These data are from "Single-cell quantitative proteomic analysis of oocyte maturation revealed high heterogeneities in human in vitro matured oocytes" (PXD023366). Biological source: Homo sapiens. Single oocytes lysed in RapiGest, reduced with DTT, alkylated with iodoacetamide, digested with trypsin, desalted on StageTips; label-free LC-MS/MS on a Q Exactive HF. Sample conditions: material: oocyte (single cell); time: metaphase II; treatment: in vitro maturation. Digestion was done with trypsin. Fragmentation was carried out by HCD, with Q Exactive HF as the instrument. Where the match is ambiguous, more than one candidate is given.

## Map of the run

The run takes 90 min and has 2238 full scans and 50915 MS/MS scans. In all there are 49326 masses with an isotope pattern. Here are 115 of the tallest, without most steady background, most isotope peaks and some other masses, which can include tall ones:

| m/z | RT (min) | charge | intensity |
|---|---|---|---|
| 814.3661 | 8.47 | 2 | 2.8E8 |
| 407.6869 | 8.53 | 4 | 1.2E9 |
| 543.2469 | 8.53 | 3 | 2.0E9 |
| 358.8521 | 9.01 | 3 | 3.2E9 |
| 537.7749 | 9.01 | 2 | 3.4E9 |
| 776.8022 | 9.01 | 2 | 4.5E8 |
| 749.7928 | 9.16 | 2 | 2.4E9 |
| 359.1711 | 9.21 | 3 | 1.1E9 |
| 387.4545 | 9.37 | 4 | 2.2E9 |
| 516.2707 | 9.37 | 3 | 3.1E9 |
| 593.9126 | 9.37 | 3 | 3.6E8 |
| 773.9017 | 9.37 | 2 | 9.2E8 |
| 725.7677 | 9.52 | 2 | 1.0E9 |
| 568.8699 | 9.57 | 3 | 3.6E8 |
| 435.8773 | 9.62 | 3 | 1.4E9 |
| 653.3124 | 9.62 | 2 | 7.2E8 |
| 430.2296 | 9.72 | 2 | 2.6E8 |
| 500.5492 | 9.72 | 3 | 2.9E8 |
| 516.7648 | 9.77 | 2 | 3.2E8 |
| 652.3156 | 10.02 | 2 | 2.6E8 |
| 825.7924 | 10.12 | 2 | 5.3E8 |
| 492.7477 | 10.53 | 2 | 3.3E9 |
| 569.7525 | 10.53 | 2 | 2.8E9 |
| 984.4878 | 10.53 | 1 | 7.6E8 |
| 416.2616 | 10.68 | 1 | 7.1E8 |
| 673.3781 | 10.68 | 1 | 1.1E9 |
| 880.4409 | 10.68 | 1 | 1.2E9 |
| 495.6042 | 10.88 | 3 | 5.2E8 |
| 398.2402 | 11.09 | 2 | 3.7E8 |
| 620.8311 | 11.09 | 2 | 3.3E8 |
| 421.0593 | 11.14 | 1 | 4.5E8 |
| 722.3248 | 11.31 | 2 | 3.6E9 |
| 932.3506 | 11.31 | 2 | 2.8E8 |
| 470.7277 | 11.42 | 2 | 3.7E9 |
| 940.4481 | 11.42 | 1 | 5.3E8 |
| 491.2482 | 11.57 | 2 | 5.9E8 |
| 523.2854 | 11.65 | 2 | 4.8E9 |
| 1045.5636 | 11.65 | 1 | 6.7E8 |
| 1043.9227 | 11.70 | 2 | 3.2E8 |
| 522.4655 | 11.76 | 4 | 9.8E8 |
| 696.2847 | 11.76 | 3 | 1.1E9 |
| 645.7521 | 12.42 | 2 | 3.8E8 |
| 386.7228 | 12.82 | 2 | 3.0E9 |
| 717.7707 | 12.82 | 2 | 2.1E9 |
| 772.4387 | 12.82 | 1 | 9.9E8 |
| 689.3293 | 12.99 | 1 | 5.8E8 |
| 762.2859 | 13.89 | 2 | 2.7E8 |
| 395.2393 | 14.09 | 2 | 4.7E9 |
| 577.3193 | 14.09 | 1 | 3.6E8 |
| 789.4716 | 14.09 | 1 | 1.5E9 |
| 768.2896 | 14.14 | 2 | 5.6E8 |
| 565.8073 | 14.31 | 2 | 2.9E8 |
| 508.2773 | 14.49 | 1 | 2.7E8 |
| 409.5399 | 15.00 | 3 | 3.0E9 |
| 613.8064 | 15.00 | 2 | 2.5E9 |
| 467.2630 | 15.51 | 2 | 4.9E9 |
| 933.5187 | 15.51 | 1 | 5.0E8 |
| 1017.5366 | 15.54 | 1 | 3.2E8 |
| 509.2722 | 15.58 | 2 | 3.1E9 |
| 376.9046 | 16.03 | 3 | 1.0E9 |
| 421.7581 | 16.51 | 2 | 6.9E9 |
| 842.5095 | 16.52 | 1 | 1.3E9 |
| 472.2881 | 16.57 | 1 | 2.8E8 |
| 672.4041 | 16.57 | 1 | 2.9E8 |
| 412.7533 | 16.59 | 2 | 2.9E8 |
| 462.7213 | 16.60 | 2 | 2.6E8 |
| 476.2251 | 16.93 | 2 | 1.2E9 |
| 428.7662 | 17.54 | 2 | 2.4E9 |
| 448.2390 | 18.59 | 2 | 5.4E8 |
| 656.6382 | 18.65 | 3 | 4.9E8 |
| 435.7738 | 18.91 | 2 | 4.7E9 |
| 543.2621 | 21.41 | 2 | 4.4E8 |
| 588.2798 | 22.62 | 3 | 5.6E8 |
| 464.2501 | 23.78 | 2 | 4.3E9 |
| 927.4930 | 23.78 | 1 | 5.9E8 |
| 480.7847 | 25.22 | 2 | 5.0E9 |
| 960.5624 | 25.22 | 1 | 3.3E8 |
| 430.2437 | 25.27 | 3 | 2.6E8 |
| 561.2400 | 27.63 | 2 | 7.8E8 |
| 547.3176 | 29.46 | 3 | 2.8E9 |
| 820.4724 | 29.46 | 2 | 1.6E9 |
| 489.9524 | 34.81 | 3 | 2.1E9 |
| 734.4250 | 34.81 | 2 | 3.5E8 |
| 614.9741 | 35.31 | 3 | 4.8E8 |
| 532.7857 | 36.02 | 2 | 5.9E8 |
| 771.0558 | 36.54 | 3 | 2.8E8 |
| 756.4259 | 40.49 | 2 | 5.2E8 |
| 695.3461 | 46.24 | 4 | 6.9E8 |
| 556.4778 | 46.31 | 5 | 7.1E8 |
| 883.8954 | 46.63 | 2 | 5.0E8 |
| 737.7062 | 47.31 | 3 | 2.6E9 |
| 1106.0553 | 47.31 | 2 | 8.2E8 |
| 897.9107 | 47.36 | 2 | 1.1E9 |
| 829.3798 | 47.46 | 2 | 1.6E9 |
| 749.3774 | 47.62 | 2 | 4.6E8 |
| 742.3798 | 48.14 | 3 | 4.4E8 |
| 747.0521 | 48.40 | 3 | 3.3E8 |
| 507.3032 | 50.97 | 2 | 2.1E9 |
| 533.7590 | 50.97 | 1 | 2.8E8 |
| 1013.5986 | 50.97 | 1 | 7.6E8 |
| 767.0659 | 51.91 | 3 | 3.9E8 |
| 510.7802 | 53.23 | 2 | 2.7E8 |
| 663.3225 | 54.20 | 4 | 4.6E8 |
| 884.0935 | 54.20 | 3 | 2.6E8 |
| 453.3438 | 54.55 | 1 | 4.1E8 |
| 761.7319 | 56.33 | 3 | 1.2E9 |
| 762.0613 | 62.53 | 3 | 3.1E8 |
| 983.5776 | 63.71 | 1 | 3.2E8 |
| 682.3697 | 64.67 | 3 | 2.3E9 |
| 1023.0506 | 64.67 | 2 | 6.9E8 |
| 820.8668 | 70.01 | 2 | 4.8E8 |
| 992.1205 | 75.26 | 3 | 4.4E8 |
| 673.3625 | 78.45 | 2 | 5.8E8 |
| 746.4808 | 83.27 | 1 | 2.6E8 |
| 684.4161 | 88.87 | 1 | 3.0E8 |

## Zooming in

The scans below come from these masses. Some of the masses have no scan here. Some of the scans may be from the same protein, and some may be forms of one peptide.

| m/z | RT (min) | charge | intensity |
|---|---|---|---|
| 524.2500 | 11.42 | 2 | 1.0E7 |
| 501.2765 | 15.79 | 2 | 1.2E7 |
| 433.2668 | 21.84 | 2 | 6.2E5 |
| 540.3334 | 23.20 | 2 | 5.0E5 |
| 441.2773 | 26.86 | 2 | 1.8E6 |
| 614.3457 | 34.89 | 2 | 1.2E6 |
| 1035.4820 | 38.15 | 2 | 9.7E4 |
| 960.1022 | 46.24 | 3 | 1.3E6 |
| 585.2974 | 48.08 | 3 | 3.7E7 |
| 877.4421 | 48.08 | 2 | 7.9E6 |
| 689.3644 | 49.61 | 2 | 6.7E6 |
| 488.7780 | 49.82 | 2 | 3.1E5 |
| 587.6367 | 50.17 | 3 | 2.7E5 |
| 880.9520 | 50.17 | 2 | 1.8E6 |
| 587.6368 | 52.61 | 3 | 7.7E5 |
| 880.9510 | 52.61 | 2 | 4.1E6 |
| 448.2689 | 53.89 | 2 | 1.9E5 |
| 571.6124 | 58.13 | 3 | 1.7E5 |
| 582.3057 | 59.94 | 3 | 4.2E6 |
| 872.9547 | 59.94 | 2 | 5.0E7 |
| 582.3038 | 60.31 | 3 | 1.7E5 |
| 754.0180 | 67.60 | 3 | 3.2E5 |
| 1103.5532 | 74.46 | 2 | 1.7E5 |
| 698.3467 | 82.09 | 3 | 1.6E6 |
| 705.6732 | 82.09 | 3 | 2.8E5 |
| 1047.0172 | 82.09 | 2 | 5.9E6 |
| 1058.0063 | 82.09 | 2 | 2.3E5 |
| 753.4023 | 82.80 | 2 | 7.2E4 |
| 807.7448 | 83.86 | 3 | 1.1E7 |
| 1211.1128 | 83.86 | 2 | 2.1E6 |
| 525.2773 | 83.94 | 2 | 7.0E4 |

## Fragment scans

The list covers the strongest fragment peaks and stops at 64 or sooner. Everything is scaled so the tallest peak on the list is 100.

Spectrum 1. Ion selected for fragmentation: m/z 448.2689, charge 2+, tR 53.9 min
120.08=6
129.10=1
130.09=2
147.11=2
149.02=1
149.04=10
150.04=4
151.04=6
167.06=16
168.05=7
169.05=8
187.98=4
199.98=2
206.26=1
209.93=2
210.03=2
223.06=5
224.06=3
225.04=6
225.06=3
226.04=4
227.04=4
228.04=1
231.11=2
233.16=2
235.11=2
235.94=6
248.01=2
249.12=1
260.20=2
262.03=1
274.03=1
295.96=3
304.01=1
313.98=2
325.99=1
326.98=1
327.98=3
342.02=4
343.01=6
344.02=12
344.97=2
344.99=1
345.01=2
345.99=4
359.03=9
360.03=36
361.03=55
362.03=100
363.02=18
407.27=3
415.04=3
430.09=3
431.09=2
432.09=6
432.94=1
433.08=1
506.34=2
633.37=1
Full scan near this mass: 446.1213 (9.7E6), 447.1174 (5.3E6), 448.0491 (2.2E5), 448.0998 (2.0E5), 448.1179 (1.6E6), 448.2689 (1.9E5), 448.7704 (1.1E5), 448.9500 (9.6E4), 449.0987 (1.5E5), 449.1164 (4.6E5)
Interpretation: EFIVFLK
Probability: 90%
From: UPF0538 protein C2orf76 (C2orf76, Q3KRA6)
Peak identities: Imm-F = 120.08; y1-H2O+ = 129.10; y1-NH3+ = 130.09; y1+ = 147.11; a2+ = 249.12; y2+ = 260.20; y3+ = 407.27; y4+ = 506.34

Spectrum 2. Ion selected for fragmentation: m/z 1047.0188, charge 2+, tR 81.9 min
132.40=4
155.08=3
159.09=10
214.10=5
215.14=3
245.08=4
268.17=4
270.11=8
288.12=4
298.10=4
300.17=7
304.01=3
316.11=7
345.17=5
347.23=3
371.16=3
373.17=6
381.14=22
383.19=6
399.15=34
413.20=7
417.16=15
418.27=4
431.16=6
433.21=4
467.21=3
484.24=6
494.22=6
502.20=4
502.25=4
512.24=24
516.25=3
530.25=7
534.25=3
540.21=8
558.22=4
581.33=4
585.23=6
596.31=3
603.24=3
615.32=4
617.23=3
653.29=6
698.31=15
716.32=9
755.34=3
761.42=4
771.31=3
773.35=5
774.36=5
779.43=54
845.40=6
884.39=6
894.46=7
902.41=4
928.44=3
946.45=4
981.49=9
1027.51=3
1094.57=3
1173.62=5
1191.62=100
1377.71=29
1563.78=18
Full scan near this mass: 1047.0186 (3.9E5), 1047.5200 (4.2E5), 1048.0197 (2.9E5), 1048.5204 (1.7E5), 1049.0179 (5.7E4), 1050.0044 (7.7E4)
Interpretation: EDATIWWPLSDPTYATVK
Probability: 99%
From: Inactive protein-arginine deiminase type-6 (PADI6, Q6TGC4)
Peak identities: Imm-W = 159.09; int TI = 215.14; b2+ = 245.08; a3+ = 288.12; b3-H2O+ = 298.10; int IW = 300.17; b3+ = 316.11; int WW-CO = 345.17; y3+ = 347.23; int WW = 373.17; b4-H2O+ = 399.15; int PLSD = 413.20; b4+ = 417.16; y4+ = 418.27; int PTYA = 433.21; a5+ = 502.25; b5-H2O+ = 512.24; b5+ = 530.25; int PTYAT = 534.25; y5+ = 581.33; y11++ = 596.31; b6-H2O+ = 698.31; b6+ = 716.32; y7-H2O+ = 761.42; y7+ = 779.43; b7-H2O+ = 884.39; y8+ = 894.46; b7+ = 902.41; y9+ = 981.49; y10+ = 1094.57; y11-H2O+ = 1173.62; y11+ = 1191.62; y12+ = 1377.71; y13+ = 1563.78

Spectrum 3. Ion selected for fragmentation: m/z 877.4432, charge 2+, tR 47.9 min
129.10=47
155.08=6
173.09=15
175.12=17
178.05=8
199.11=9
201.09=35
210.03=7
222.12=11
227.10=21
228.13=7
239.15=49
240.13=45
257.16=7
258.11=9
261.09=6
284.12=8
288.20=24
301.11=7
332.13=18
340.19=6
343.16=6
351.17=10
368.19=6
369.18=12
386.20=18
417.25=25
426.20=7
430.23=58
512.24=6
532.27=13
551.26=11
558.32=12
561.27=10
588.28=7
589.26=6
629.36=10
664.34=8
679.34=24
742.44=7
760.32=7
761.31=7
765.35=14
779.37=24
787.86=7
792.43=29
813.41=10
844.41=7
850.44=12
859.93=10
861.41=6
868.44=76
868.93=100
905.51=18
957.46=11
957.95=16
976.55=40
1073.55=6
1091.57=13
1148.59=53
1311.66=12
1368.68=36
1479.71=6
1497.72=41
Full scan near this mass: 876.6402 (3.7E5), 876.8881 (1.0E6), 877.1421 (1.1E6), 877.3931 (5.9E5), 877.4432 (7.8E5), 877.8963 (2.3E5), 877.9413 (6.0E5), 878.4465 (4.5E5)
Interpretation: QKEGYGDALLFDELR
Probability: 99%
From: Inactive protein-arginine deiminase type-6 (PADI6, Q6TGC4)
Peak identities: y1+ = 175.12; b2-H2O+ = 239.15; b2-NH3+ = 240.13; b2+ = 257.16; y2+ = 288.20; b3-H2O+ = 368.19; b3-NH3+ = 369.18; b3+ = 386.20; y3+ = 417.25; b4-NH3+ = 426.20; y4+ = 532.27; b5-H2O+ = 588.28; b5-NH3+ = 589.26; y5+ = 679.34; b7-H2O+ = 760.32; b7-NH3+ = 761.31; y6+ = 792.43; y14++ = 813.41; precursor-H2O++ = 868.44; precursor-NH3++ = 868.93; y7+ = 905.51; y8+ = 976.55; y9+ = 1091.57; y10+ = 1148.59; y11+ = 1311.66; y12+ = 1368.68; y13-H2O+ = 1479.71; y13+ = 1497.72
Probable co-eluting peptide: AEMMEDGQVQEIDNPELGDAEEDSELAKPGEK/4 at m/z 876.64, with b2+ = 201.09; b3+ = 332.13; y4+ = 430.23; y5+ = 558.32; y6+ = 629.36; y7+ = 742.44; y10+ = 1073.55

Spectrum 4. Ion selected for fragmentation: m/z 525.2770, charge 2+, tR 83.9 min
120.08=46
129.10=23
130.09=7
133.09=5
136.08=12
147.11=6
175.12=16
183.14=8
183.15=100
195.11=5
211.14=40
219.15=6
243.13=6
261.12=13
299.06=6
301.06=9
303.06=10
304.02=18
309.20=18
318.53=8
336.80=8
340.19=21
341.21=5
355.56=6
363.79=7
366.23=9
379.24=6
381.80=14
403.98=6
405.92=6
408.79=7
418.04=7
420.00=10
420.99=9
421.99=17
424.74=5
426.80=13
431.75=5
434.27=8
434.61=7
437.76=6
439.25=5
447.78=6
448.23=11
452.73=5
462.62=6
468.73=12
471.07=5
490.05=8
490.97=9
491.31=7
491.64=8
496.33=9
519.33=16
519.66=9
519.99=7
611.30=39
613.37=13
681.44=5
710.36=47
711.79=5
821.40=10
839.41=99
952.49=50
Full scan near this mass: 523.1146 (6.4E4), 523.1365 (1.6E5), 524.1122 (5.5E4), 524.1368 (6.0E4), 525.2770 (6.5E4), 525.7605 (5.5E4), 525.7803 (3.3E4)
Interpretation: PLEVYLC[Carbamidomethyl]R
Probability: 99%
From: Inactive protein-arginine deiminase type-6 (PADI6, Q6TGC4)
Peak identities: Imm-Y = 136.08; y1+ = 175.12; a2+ = 183.15; b2+ = 211.14; int LE = 243.13; b3+ = 340.19; b4+ = 439.25; y3+ = 448.23; y4+ = 611.30; y5+ = 710.36; y6-H2O+ = 821.40; y6+ = 839.41; y7+ = 952.49

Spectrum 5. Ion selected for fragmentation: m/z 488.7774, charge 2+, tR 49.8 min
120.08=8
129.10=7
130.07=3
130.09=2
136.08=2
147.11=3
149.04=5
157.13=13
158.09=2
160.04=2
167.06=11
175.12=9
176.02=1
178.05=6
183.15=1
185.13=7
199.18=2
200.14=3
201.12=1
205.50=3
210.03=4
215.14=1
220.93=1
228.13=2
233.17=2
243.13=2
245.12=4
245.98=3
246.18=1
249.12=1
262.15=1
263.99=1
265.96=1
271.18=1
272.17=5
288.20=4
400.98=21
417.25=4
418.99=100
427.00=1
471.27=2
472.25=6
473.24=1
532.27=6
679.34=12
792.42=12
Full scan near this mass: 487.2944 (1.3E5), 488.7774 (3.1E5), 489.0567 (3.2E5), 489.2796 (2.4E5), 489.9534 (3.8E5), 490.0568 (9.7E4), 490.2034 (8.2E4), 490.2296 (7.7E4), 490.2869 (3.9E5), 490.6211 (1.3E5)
Relative to scan 3, this peptide measures about 777.33 Da lighter. Shared peaks include scan 3's y1+, y2+, y3+, y4+, y5+ and y6+.
Interpretation: ALLFDELR
Probability: 99%
From: Inactive protein-arginine deiminase type-6 (PADI6, Q6TGC4)
Peak identities: Imm-F = 120.08; a2+ = 157.13; y1-NH3+ = 158.09; y1+ = 175.12; b2+ = 185.13; y2-NH3+ = 271.18; y2+ = 288.20; y3+ = 417.25; y4+ = 532.27; y5+ = 679.34; y6+ = 792.42

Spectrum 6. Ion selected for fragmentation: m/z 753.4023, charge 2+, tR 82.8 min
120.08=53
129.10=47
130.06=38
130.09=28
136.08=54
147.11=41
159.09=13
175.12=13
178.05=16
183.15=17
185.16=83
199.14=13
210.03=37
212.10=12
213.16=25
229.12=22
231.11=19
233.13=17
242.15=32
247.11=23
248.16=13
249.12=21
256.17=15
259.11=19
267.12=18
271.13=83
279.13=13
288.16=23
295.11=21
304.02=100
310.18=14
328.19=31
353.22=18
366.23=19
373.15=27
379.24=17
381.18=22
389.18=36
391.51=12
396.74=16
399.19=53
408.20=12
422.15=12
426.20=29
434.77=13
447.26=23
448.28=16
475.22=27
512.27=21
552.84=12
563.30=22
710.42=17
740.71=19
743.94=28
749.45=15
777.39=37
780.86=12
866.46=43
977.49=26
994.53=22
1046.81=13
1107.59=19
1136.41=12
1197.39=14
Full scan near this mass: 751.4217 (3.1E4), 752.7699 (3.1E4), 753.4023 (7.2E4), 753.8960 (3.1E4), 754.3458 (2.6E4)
Interpretation: [Formyl]-ELQLQGFVDTVTK
Probability: 90%
From: Inactive protein-arginine deiminase type-6 (PADI6, Q6TGC4)
Peak identities: Imm-F = 120.08; y1-H2O+ = 129.10; y1-NH3+ = 130.09; y1+ = 147.11; y2+ = 248.16; b2+ = 271.13; b3-H2O+ = 381.18; b3+ = 399.19; y4+ = 448.28; b4+ = 512.27; y5+ = 563.30; y8+ = 866.46; y9-NH3+ = 977.49; y9+ = 994.53; y10+ = 1107.59

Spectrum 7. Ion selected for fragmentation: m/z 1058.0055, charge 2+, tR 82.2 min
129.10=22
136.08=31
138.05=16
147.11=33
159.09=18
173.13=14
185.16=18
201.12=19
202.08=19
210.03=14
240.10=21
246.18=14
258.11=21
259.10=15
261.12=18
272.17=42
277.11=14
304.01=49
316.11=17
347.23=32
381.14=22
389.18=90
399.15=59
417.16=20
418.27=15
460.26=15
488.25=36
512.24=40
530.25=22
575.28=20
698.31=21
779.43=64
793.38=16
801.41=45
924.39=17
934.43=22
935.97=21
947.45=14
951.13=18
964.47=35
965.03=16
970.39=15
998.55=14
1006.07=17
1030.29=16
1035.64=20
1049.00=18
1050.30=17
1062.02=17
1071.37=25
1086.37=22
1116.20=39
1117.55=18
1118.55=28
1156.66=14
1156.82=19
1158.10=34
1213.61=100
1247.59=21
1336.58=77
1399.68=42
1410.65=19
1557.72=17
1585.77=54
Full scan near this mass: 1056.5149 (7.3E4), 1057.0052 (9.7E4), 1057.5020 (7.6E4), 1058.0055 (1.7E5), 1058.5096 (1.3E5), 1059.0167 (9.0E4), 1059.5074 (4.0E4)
Relative to scan 2, this peptide measures about 21.97 Da heavier. Shared peaks include scan 2's b3+, b4+, b5+, y3+, y4+ and y7+. Shifted by that mass: scan 2's y11+ to 1213.61, y12+ to 1399.68, y13+ to 1585.77.
Interpretation: EDATIWWPLSDPTYATVK, carrying a sodium ion in place of a proton (+21.982 Da) at an undetermined site
Probability: 90%
From: Inactive protein-arginine deiminase type-6 (PADI6, Q6TGC4)
Peak identities: y1-H2O+ = 129.10; Imm-Y = 136.08; y1+ = 147.11; Imm-W = 159.09; int LS-CO = 173.13; int LS = 201.12; y2+ = 246.18; b3+ = 316.11; y3+ = 347.23; b4-H2O+ = 399.15; b4+ = 417.16; y4+ = 418.27; b5-H2O+ = 512.24; b5+ = 530.25; b6-H2O+ = 698.31; y7+ = 779.43; y13++ = 793.38; y16++ = 935.97; precursor-H2O++ = 1049.00; y11+ = 1213.61; b11+ = 1336.58; y12+ = 1399.68; y13+ = 1585.77

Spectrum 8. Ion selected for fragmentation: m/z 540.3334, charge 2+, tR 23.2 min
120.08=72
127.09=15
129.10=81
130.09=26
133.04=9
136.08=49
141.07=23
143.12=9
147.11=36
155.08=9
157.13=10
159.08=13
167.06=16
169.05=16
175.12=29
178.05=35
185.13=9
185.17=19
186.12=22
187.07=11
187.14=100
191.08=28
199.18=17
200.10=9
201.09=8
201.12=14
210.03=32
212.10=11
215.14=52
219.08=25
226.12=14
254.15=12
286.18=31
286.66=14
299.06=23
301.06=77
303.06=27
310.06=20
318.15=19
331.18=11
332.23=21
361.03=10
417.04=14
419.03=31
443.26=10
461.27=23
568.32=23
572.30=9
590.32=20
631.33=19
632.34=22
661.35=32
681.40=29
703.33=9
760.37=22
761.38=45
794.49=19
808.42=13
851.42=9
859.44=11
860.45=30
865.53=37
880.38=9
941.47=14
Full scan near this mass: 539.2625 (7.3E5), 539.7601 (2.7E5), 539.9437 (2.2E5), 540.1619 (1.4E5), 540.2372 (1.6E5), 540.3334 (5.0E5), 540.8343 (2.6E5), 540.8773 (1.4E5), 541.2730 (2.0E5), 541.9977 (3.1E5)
Interpretation: TLALLGNHLK
Probability: 99%
From: Inactive protein-arginine deiminase type-6 (PADI6, Q6TGC4)
Peak identities: y1-H2O+ = 129.10; y1-NH3+ = 130.09; y1+ = 147.11; a2+ = 187.14; b2+ = 215.14; b3+ = 286.18; y5+ = 568.32; y6+ = 681.40; y7+ = 794.49; y8+ = 865.53

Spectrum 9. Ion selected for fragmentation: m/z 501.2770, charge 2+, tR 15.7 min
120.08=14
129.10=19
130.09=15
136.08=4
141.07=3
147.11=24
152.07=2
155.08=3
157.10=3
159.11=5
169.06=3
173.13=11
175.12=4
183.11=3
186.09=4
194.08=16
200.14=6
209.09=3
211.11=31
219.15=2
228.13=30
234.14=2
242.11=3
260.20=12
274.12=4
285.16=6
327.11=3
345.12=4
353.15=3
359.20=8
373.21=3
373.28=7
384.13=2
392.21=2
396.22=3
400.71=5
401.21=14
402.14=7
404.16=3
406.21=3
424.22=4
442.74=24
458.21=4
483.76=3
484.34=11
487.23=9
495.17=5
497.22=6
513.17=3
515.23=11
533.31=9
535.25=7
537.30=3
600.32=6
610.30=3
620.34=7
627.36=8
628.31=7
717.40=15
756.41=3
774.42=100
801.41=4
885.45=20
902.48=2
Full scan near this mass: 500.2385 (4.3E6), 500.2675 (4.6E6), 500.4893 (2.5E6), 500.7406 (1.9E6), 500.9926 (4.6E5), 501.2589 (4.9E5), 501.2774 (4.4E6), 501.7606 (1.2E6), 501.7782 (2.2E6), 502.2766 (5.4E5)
Interpretation: VQGPSC[Carbamidomethyl]ILK
Probability: 99%
From: Inactive protein-arginine deiminase type-6 (PADI6, Q6TGC4)
Peak identities: y1-H2O+ = 129.10; y1-NH3+ = 130.09; y1+ = 147.11; int GP = 155.08; int QG = 186.09; a2+ = 200.14; b2-NH3+ = 211.11; b2+ = 228.13; int GPS = 242.11; y2+ = 260.20; int C[Carbamidomethyl]I = 274.12; b3+ = 285.16; int PSC[Carbamidomethyl]-H2O = 327.11; int PSC[Carbamidomethyl] = 345.12; y6++ = 359.20; y3+ = 373.28; int GPSC[Carbamidomethyl] = 402.14; y8-H2O++ = 442.74; int PSC[Carbamidomethyl]I = 458.21; y4+ = 533.31; y5+ = 620.34; y6+ = 717.40; y7-H2O+ = 756.41; y7+ = 774.42; y8-NH3+ = 885.45; y8+ = 902.48

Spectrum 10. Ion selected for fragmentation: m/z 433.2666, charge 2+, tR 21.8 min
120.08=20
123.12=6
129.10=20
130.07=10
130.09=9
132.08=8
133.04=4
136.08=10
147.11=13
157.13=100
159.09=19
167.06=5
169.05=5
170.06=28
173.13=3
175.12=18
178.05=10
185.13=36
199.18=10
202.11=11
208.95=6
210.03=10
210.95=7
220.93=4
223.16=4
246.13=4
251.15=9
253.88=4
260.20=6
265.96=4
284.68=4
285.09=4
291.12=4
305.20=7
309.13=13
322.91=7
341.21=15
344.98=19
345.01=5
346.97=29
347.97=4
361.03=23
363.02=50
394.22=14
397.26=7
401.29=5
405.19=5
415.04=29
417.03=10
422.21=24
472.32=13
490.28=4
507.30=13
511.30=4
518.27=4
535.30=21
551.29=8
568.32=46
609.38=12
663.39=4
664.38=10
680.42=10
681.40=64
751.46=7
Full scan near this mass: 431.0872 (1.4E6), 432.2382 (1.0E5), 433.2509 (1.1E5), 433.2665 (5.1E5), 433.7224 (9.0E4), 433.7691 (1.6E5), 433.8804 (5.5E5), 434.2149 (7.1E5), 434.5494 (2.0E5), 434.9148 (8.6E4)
Relative to scan 8, the neutral mass is about 214.13 Da lighter. Recurring here: scan 8's y1+, y5+ and y6+.
Interpretation: ALLGNHLK
Probability: 99%
From: Inactive protein-arginine deiminase type-6 (PADI6, Q6TGC4)
Peak identities: y1-H2O+ = 129.10; y1-NH3+ = 130.09; y1+ = 147.11; a2+ = 157.13; b2+ = 185.13; y2+ = 260.20; int GNH = 309.13; y6++ = 341.21; y3+ = 397.26; int LGNH = 422.21; y4+ = 511.30; y5-NH3+ = 551.29; y5+ = 568.32; y6-NH3+ = 664.38; y6+ = 681.40

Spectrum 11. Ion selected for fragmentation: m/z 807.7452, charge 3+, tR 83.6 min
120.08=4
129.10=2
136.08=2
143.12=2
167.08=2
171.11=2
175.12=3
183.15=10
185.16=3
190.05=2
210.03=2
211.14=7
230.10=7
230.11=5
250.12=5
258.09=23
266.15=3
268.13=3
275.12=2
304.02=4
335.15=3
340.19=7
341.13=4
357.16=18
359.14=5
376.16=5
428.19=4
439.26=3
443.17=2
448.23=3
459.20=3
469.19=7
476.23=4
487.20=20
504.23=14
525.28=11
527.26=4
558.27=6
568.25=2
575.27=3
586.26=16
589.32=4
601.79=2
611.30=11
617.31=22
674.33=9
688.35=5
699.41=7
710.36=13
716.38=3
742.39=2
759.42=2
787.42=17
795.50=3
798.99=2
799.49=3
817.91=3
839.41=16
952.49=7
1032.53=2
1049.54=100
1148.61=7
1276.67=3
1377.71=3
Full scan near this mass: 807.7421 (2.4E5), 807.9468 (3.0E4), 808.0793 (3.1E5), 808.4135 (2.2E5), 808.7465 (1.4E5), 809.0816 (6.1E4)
Against scan 4, this peptide measures about 1371.67 Da heavier. Shared peaks include scan 4's y1+, y3+, y4+, y5+, y6+ and y7+.
Interpretation: VAPC[Carbamidomethyl]VFIPC[Carbamidomethyl]TQVPLEVYLC[Carbamidomethyl]R
Probability: 99%
From: Inactive protein-arginine deiminase type-6 (PADI6, Q6TGC4)
Peak identities: Imm-F = 120.08; Imm-Y = 136.08; a2+ = 143.12; b2+ = 171.11; y1+ = 175.12; int IP-CO = 183.15; int IP = 211.14; int PC[Carbamidomethyl]-CO = 230.10; int TQ = 230.11; int PC[Carbamidomethyl] = 258.09; y2+ = 335.15; int PLE = 340.19; int PC[Carbamidomethyl]T-H2O = 341.13; int PC[Carbamidomethyl]V = 357.16; int PC[Carbamidomethyl]T = 359.14; b4+ = 428.19; int VPLE = 439.26; y3+ = 448.23; int PC[Carbamidomethyl]TQ = 487.20; int PC[Carbamidomethyl]VF = 504.23; y8++ = 525.28; b5+ = 527.26; int PC[Carbamidomethyl]TQV = 586.26; y4+ = 611.30; int PC[Carbamidomethyl]VFI = 617.31; b6+ = 674.33; y5+ = 710.36; a7+ = 759.42; b7+ = 787.42; y13++ = 817.91; y6+ = 839.41; y7+ = 952.49; y8-NH3+ = 1032.53; y8+ = 1049.54; y9+ = 1148.61; y10+ = 1276.67; y11+ = 1377.71

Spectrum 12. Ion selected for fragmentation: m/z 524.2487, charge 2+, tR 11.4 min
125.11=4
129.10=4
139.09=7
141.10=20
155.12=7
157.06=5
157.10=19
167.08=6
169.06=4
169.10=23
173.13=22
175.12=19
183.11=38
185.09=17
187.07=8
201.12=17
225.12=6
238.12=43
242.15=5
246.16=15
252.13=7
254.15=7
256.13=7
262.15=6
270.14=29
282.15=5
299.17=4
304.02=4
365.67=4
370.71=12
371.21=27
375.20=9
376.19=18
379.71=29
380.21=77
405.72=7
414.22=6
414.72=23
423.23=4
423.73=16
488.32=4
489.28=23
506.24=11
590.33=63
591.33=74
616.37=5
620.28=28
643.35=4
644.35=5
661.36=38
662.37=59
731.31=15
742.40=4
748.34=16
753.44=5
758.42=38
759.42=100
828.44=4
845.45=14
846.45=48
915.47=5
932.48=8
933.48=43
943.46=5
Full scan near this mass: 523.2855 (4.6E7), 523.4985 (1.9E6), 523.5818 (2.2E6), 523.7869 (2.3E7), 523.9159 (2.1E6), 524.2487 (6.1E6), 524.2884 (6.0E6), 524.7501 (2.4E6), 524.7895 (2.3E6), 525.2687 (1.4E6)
Interpretation: EGLQNMEAR
Probability: 90%
From: Stress-induced-phosphoprotein 1 (STIP1, P31948)
Peak identities: b2-H2O+ = 169.06; y1+ = 175.12; b2+ = 187.07; y2+ = 246.16; b3-H2O+ = 282.15; y6-H2O++ = 365.67; y3+ = 375.20; y4+ = 506.24; y5+ = 620.28; y6-NH3+ = 731.31; y6+ = 748.34
Probable co-eluting peptide: LSSPATLNSR/2 at m/z 523.29, with b2+ = 201.12; y2+ = 262.15; y3+ = 376.19; y4+ = 489.28; y5+ = 590.33; y6+ = 661.36; y7+ = 758.42; y8+ = 845.45; y9+ = 932.48

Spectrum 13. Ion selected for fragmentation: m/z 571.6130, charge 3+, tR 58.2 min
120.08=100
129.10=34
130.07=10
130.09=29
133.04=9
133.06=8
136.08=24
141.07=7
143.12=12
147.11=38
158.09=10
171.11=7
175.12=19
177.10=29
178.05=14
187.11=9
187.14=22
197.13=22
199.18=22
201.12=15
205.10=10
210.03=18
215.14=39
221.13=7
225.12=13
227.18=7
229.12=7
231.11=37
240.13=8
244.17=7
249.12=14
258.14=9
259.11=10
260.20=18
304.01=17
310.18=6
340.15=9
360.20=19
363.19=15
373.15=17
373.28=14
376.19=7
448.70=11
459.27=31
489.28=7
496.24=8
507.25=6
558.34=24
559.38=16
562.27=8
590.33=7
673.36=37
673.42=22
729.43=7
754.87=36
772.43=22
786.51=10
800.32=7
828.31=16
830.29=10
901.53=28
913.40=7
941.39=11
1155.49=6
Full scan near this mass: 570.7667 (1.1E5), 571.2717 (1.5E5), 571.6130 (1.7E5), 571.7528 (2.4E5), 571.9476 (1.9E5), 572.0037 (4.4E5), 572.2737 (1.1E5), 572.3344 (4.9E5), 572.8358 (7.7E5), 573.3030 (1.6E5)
Interpretation: GFGTDEQAIVDVVANR and a sodium ion in place of a proton (+21.982 Da), position not fixed by the fragments
Probability: 90%
From: Annexin A7 (ANXA7, P20073)
Peak identities: Imm-F = 120.08; y1-NH3+ = 158.09; y1+ = 175.12; a2+ = 177.10; b2+ = 205.10; y3+ = 360.20; y4+ = 459.27; y5+ = 558.34; y6+ = 673.36; y14++ = 754.87; y7+ = 772.43; a8+ = 800.32; b8+ = 828.31; a9+ = 913.40; b9+ = 941.39; b11+ = 1155.49

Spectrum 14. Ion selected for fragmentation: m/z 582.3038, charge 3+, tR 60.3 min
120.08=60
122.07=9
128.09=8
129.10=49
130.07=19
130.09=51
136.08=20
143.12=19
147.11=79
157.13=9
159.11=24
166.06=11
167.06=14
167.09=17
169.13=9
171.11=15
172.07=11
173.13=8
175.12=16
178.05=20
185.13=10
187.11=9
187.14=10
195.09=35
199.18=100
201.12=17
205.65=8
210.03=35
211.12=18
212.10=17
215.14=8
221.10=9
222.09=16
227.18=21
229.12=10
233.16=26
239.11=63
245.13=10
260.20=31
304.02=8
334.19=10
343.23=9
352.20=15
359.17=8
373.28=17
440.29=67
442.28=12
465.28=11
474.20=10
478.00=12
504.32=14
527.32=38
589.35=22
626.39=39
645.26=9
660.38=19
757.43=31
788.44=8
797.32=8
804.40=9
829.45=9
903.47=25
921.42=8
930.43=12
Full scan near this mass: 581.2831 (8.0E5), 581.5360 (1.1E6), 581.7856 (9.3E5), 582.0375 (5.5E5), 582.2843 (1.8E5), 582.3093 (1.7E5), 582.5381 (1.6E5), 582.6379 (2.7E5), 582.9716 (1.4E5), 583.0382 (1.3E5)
Interpretation: VASMDSIGNLMVSPPVK
Probability: 90%
From: Inactive protein-arginine deiminase type-6 (PADI6, Q6TGC4)
Peak identities: y1-H2O+ = 129.10; y1-NH3+ = 130.09; a2+ = 143.12; y1+ = 147.11; b2+ = 171.11; y3+ = 343.23; y4+ = 440.29; y5+ = 527.32; y6+ = 626.39; y7+ = 757.43

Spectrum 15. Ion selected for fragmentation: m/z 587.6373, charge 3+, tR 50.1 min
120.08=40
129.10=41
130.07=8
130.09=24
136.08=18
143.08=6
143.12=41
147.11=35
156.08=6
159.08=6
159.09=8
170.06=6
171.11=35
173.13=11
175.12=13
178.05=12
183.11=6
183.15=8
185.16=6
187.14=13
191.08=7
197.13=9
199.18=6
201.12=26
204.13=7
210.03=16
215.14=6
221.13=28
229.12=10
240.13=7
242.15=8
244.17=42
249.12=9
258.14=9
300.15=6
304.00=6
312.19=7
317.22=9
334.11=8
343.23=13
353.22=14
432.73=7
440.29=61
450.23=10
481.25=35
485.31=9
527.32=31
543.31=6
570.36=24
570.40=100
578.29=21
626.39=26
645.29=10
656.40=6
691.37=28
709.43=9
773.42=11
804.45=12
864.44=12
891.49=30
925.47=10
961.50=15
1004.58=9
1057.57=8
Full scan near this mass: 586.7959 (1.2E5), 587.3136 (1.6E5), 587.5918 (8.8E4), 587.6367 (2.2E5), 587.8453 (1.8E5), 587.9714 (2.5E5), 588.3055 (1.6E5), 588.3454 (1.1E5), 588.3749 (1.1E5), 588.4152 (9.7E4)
Compared with scan 14, the neutral mass is about 16.00 Da heavier. Recurring here: that scan's b2+, y1+, y3+, y4+, y5+ and y6+. Moved by the same mass: that scan's y7+ to 773.42.
Interpretation: VASMDSIGNLM[Oxidation]VSPPVK
Probability: 99%
From: Inactive protein-arginine deiminase type-6 (PADI6, Q6TGC4)
Peak identities: y1-H2O+ = 129.10; y1-NH3+ = 130.09; a2+ = 143.12; y1+ = 147.11; b2+ = 171.11; b3-H2O+ = 240.13; b3+ = 258.14; int SMD = 334.11; y3+ = 343.23; y4+ = 440.29; y5+ = 527.32; y6+ = 626.39; y7-CH4SO+ = 709.43; y7+ = 773.42; y10+ = 1057.57

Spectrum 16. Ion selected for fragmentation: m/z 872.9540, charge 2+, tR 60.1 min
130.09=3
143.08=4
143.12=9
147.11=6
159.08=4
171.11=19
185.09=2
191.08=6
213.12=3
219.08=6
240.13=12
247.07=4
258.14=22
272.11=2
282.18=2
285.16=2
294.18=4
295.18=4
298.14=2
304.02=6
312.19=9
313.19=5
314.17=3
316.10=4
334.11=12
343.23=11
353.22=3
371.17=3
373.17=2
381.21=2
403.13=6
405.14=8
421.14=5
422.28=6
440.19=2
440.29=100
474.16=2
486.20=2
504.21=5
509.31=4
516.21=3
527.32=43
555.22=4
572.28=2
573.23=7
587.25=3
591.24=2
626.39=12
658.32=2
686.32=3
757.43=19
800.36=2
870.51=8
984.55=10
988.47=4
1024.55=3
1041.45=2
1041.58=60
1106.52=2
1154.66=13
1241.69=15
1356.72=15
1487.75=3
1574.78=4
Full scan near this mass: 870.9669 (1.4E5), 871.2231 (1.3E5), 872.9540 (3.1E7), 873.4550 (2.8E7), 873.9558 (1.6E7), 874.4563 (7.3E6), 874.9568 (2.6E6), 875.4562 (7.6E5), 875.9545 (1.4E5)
Same neutral mass as scan 14, at another charge and at about the same time. The peaks in common include scan 14's b2+, y1+, y3+, y4+, y5+, y6+ and y7+.
Interpretation: VASMDSIGNLMVSPPVK
Probability: 99%
From: Inactive protein-arginine deiminase type-6 (PADI6, Q6TGC4)
Peak identities: y1-NH3+ = 130.09; a2+ = 143.12; y1+ = 147.11; int AS = 159.08; b2+ = 171.11; int SP = 185.09; int SM-CO = 191.08; int SM = 219.08; b3-H2O+ = 240.13; int MD = 247.07; b3+ = 258.14; int IGN = 285.16; int PPV = 294.18; int SMD-H2O = 316.10; int SMD = 334.11; y3+ = 343.23; b4-H2O+ = 371.17; int DSIG = 373.17; int VSPP = 381.21; int ASMD = 405.14; int SMDS = 421.14; y4-H2O+ = 422.28; y4+ = 440.29; b5-H2O+ = 486.20; b5+ = 504.21; y5-H2O+ = 509.31; y5+ = 527.32; b6-H2O+ = 573.23; b6+ = 591.24; y6+ = 626.39; b7-H2O+ = 686.32; y7+ = 757.43; y8+ = 870.51; y9+ = 984.55; b10+ = 988.47; y10-NH3+ = 1024.55; y10+ = 1041.58; y11+ = 1154.66; y12+ = 1241.69; y13+ = 1356.72; y14+ = 1487.75; y15+ = 1574.78

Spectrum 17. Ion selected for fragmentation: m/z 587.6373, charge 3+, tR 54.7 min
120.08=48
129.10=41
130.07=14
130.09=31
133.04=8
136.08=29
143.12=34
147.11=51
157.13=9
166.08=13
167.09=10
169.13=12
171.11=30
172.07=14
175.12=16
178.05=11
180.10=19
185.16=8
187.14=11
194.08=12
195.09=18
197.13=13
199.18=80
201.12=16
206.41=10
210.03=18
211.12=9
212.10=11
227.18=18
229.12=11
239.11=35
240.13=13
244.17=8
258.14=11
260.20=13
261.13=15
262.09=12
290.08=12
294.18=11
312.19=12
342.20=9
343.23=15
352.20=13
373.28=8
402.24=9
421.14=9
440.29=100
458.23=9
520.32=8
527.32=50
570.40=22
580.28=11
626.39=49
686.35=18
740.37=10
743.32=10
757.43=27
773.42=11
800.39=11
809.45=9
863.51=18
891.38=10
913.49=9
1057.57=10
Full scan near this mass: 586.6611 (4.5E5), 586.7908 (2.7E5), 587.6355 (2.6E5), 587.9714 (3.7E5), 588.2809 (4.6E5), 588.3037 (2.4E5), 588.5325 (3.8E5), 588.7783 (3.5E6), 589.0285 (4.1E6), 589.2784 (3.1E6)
The same precursor as scan 15, but 5 min later. Recurring here: scan 15's b3+, y1+, y3+, y4+, y5+, y6+, y7+ and y10+.
Interpretation: VASMDSIGNLM[Oxidation]VSPPVK
Probability: 65%
Runners-up: VASM[Oxidation]DSIGNLMVSPPVK [30%]
Same sequence; the site is what is uncertain.
From: Inactive protein-arginine deiminase type-6 (PADI6, Q6TGC4)
Peak identities, taking the likeliest candidate: y1-H2O+ = 129.10; y1-NH3+ = 130.09; a2+ = 143.12; y1+ = 147.11; b2+ = 171.11; b3-H2O+ = 240.13; b3+ = 258.14; int PPV = 294.18; y3+ = 343.23; int SMDS = 421.14; y4+ = 440.29; y5+ = 527.32; y6+ = 626.39; y7+ = 773.42; y10+ = 1057.57

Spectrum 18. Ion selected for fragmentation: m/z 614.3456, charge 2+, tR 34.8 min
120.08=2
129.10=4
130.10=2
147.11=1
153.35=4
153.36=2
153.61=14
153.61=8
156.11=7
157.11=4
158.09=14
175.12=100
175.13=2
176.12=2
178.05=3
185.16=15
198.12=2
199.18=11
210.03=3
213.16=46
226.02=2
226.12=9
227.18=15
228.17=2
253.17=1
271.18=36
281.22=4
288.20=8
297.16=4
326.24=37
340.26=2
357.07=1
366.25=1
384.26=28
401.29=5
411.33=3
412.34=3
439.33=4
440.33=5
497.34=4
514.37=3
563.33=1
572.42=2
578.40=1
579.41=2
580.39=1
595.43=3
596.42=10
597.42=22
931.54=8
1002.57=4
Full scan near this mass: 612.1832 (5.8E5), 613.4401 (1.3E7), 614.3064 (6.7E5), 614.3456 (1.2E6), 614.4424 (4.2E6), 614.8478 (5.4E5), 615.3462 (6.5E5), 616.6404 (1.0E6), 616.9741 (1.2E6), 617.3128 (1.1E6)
Interpretation: PQAPATVGLAFR
Probability: 15%
Runners-up: AFTRSTYLIR [10%]; none of these [75%]
More than one peptide fits the precursor and some of the fragments.
From: Elongin-B (ELOB, Q15370), if the peptide is right
Peak identities, taking the likeliest candidate: Imm-F = 120.08; y1-H2O+ = 157.11; y1-NH3+ = 158.09; y1+ = 175.12; a2+ = 198.12; b2+ = 226.12; b3+ = 297.16; y5+ = 563.33; y9+ = 931.54; y10+ = 1002.57

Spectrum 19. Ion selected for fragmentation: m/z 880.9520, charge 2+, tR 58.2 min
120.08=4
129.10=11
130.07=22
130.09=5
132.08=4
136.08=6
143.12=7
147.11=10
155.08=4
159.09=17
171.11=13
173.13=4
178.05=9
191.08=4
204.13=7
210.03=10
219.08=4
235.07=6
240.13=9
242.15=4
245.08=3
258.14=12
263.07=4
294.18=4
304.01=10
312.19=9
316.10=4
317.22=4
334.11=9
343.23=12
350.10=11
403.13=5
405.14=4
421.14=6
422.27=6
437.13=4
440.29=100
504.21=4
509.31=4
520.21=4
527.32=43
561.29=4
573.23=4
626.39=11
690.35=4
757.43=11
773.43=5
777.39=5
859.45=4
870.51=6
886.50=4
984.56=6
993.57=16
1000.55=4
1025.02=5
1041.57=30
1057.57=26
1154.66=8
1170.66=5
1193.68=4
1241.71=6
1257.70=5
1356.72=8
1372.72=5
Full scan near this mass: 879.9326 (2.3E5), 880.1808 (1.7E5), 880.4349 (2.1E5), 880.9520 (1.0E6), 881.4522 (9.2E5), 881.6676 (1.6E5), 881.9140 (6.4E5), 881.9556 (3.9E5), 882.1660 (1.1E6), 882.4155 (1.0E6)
Same neutral mass as scan 15, at another charge, but 8 min later. The peaks in common include scan 15's b3+, y1+, y3+, y4+, y5+, y6+, y7+ and y10+.
Interpretation: VASMDSIGNLM[Oxidation]VSPPVK
Probability: 95%
Runners-up: VASM[Oxidation]DSIGNLMVSPPVK [5%]
Same sequence; the site is what is uncertain.
From: Inactive protein-arginine deiminase type-6 (PADI6, Q6TGC4)
Peak identities, taking the likeliest candidate: y1-H2O+ = 129.10; y1-NH3+ = 130.09; a2+ = 143.12; y1+ = 147.11; b2+ = 171.11; int SM-CO = 191.08; int SM = 219.08; b3-H2O+ = 240.13; b3+ = 258.14; int PPV = 294.18; int SMD-H2O = 316.10; int SMD = 334.11; y3+ = 343.23; int ASMD = 405.14; int SMDS = 421.14; y4-H2O+ = 422.27; y4+ = 440.29; b5+ = 504.21; y5-H2O+ = 509.31; y5+ = 527.32; b6-H2O+ = 573.23; y6+ = 626.39; y7+ = 773.43; y8+ = 886.50; y10-CH4SO+ = 993.57; y9+ = 1000.55; y10+ = 1057.57; y11+ = 1170.66; y12-CH4SO+ = 1193.68; y12+ = 1257.70; y13+ = 1372.72

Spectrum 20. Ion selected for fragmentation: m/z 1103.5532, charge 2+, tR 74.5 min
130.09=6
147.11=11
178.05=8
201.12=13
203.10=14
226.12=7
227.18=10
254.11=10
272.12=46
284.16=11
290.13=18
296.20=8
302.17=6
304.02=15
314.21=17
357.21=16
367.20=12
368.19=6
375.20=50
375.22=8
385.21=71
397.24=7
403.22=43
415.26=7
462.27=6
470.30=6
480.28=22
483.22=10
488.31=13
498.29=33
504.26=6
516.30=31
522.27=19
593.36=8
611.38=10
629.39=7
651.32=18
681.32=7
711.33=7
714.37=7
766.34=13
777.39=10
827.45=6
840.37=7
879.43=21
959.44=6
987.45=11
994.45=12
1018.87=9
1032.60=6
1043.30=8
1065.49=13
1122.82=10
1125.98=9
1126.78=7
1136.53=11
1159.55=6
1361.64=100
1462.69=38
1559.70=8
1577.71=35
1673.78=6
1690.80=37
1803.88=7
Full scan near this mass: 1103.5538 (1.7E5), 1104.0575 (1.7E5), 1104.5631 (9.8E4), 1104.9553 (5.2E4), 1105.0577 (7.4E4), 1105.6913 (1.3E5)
Interpretation: TTSLILDTPQAADLDEFPMK
Probability: 99%
From: Inactive protein-arginine deiminase type-6 (PADI6, Q6TGC4)
Peak identities: y1-NH3+ = 130.09; y1+ = 147.11; int SL = 201.12; b2+ = 203.10; int PQ = 226.12; int LI = 227.18; b3-H2O+ = 272.12; int TSL-H2O = 284.16; b3+ = 290.13; int SLI-H2O = 296.20; int TSL = 302.17; int SLI = 314.21; int PQAA = 368.19; y3+ = 375.20; a4+ = 375.22; b4-H2O+ = 385.21; b4+ = 403.22; int TSLI = 415.26; int PQAAD = 483.22; a5+ = 488.31; b5-H2O+ = 498.29; y4-H2O+ = 504.26; b5+ = 516.30; y4+ = 522.27; b6-H2O+ = 611.38; b6+ = 629.39; y5+ = 651.32; y12++ = 681.32; y6+ = 766.34; b8-H2O+ = 827.45; y7+ = 879.43; y8+ = 994.45; y9+ = 1065.49; y10+ = 1136.53; y12+ = 1361.64; y13+ = 1462.69; y14-H2O+ = 1559.70; y14+ = 1577.71; y15-NH3+ = 1673.78; y15+ = 1690.80; y16+ = 1803.88

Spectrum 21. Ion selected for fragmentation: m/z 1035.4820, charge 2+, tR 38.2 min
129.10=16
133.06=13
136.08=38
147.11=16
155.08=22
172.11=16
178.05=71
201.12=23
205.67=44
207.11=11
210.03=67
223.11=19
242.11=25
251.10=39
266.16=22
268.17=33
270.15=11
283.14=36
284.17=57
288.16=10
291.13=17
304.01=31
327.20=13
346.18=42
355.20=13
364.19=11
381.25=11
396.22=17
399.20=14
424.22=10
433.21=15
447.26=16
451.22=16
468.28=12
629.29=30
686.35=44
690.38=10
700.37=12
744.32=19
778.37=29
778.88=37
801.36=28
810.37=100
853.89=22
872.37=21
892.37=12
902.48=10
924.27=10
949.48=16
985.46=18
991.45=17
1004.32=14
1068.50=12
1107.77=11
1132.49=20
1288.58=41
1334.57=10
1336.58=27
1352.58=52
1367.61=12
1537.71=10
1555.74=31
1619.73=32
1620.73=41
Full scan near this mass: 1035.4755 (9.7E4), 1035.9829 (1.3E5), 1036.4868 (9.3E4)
Interpretation: YSLSPGIGYM[Oxidation]IQDTEDHK
Probability: 99%
From: Inactive protein-arginine deiminase type-6 (PADI6, Q6TGC4)
Peak identities: y1-H2O+ = 129.10; Imm-Y = 136.08; y1+ = 147.11; int PG = 155.08; int SL = 201.12; a2+ = 223.11; int SPG = 242.11; b2+ = 251.10; y2-H2O+ = 266.16; int PGI = 268.17; int SLS-H2O = 270.15; y2+ = 284.17; int SLS = 288.16; b3-H2O+ = 346.18; int LSPG = 355.20; b3+ = 364.19; y3+ = 399.20; b4-H2O+ = 433.21; b4+ = 451.22; y5+ = 629.29; b7-H2O+ = 700.37; y6+ = 744.32; y14-CH4SO++ = 778.37; y14-CH4SO++ isotope = 778.88; y14-H2O++ = 801.36; y14++ = 810.37; y15++ = 853.89; y7+ = 872.37; y8+ = 985.46; y9-CH4SO+ = 1068.50; y9+ = 1132.49; y11-CH4SO+ = 1288.58; y11-H2O+ = 1334.57; y11+ = 1352.58; y14-CH4SO+ = 1555.74; y14+ = 1619.73; y14+ isotope = 1620.73

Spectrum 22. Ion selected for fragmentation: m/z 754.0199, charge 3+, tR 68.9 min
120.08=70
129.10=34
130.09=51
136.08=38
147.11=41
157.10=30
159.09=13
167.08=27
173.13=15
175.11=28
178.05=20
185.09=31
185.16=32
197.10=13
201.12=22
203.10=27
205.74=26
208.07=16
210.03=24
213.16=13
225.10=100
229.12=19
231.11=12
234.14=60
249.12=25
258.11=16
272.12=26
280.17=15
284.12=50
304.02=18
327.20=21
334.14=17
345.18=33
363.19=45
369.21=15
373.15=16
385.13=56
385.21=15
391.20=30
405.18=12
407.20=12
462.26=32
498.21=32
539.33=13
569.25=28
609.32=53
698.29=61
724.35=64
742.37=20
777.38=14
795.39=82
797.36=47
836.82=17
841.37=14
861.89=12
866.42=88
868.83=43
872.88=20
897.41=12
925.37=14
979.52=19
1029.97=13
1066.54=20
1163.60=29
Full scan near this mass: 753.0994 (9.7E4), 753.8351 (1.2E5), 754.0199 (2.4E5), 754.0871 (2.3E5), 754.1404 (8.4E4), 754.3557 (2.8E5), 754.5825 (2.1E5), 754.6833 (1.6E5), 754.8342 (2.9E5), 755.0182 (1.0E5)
Interpretation: TTSLILDTPQAADLDEFPM[Oxidation]K with a calcium ion in place of two protons (+37.947 Da); the site is not settled
Probability: 30%
Runners-up: none of these [70%]
From: Inactive protein-arginine deiminase type-6 (PADI6, Q6TGC4), if the peptide is right
Peak identities: Imm-F = 120.08; y1-H2O+ = 129.10; y1-NH3+ = 130.09; y1+ = 147.11; a2+ = 175.11; b2-H2O+ = 185.09; b2+ = 203.10; b3-H2O+ = 272.12; y3-CH4SO+ = 327.20; b4-H2O+ = 385.21; y3+ = 391.20; y15++ = 872.88

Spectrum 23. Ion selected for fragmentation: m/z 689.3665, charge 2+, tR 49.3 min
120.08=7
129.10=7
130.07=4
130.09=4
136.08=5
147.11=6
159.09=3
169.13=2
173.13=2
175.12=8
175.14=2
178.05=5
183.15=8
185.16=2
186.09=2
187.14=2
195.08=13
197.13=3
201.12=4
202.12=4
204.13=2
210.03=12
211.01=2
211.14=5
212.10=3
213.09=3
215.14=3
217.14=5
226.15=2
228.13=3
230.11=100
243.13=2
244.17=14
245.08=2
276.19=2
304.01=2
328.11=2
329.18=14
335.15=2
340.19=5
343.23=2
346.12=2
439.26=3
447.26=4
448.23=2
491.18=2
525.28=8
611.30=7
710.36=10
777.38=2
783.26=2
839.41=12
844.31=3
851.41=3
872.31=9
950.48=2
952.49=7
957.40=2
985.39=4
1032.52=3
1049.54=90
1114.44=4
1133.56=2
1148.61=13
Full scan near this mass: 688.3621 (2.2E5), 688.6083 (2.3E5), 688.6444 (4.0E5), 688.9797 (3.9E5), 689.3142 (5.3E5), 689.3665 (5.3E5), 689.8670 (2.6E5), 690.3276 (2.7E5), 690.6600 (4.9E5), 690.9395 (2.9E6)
Relative to scan 4, the neutral mass is about 328.18 Da heavier. Shared peaks include that scan's y1+, y3+, y4+, y5+, y6+ and y7+.
Interpretation: TQVPLEVYLC[Carbamidomethyl]R
Probability: 99%
From: Inactive protein-arginine deiminase type-6 (PADI6, Q6TGC4)
Peak identities: Imm-Y = 136.08; int VP-CO = 169.13; y1+ = 175.12; int PL-CO = 183.15; int VP = 197.13; a2+ = 202.12; int PL = 211.14; b2-H2O+ = 212.10; b2-NH3+ = 213.09; int LE-CO = 215.14; int QV = 228.13; b2+ = 230.11; int LE = 243.13; b3+ = 329.18; y2+ = 335.15; int PLE = 340.19; int VPLE = 439.26; y3+ = 448.23; y8++ = 525.28; y4+ = 611.30; y5+ = 710.36; y6+ = 839.41; y7+ = 952.49; y8-NH3+ = 1032.52; y8+ = 1049.54; y9+ = 1148.61

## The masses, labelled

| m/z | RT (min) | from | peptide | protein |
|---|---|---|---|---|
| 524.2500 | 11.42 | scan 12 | EGLQNMEAR | STIP1 |
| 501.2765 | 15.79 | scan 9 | VQGPSC[Carbamidomethyl]ILK | PADI6 |
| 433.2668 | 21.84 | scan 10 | ALLGNHLK | PADI6 |
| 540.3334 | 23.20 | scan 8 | TLALLGNHLK | PADI6 |
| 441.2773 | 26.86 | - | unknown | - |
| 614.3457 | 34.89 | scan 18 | PQAPATVGLAFR (only a guess) | ELOB, if the peptide is right |
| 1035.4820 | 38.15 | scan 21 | YSLSPGIGYM[Oxidation]IQDTEDHK | PADI6 |
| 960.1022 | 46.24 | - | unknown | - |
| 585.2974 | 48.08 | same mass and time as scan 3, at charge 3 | QKEGYGDALLFDELR | PADI6 |
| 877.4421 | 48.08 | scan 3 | QKEGYGDALLFDELR | PADI6 |
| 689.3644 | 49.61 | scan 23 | TQVPLEVYLC[Carbamidomethyl]R | PADI6 |
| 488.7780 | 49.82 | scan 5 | ALLFDELR | PADI6 |
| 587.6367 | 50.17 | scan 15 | VASMDSIGNLM[Oxidation]VSPPVK | PADI6 |
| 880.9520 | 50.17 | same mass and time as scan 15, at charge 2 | VASMDSIGNLM[Oxidation]VSPPVK | PADI6 |
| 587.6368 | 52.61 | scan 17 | VASMDSIGNLM[Oxidation]VSPPVK (site uncertain) | PADI6 |
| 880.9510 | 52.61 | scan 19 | VASMDSIGNLM[Oxidation]VSPPVK (site uncertain) | PADI6 |
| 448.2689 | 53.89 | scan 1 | EFIVFLK | C2orf76 |
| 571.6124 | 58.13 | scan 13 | GFGTDEQAIVDVVANR with a sodium ion in place of a proton (+21.982 Da) (unlocalised) | ANXA7 |
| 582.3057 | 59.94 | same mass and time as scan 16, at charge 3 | VASMDSIGNLMVSPPVK | PADI6 |
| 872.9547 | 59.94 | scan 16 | VASMDSIGNLMVSPPVK | PADI6 |
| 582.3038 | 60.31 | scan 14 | VASMDSIGNLMVSPPVK | PADI6 |
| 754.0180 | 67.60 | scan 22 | TTSLILDTPQAADLDEFPM[Oxidation]K with a calcium ion in place of two protons (+37.947 Da); the site is not settled (only a guess) | PADI6, if the peptide is right |
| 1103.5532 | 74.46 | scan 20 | TTSLILDTPQAADLDEFPMK | PADI6 |
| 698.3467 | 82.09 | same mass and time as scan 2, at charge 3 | EDATIWWPLSDPTYATVK | PADI6 |
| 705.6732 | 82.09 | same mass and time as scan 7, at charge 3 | EDATIWWPLSDPTYATVK plus a sodium ion in place of a proton (+21.982 Da), site not determined | PADI6 |
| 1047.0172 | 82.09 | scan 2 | EDATIWWPLSDPTYATVK | PADI6 |
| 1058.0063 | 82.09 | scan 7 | EDATIWWPLSDPTYATVK plus a sodium ion in place of a proton (+21.982 Da), site not determined | PADI6 |
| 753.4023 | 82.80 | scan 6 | [Formyl]-ELQLQGFVDTVTK | PADI6 |
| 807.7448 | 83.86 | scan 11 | VAPC[Carbamidomethyl]VFIPC[Carbamidomethyl]TQVPLEVYLC[Carbamidomethyl]R | PADI6 |
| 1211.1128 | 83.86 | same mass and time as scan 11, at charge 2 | VAPC[Carbamidomethyl]VFIPC[Carbamidomethyl]TQVPLEVYLC[Carbamidomethyl]R | PADI6 |
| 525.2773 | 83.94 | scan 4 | PLEVYLC[Carbamidomethyl]R | PADI6 |

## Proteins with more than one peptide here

- Scans 2, 3, 4, 5, 6, 7, 8, 9, 10, 11, 14, 15, 16, 17, 19, 20, 21 and 23: 13 peptides of Inactive protein-arginine deiminase type-6 (PADI6, Q6TGC4). These scans cover residues 69-86, 196-204, 245-254, 302-334, 372-426 and 518-532 of its 694 residues. Scan 22 may belong here too.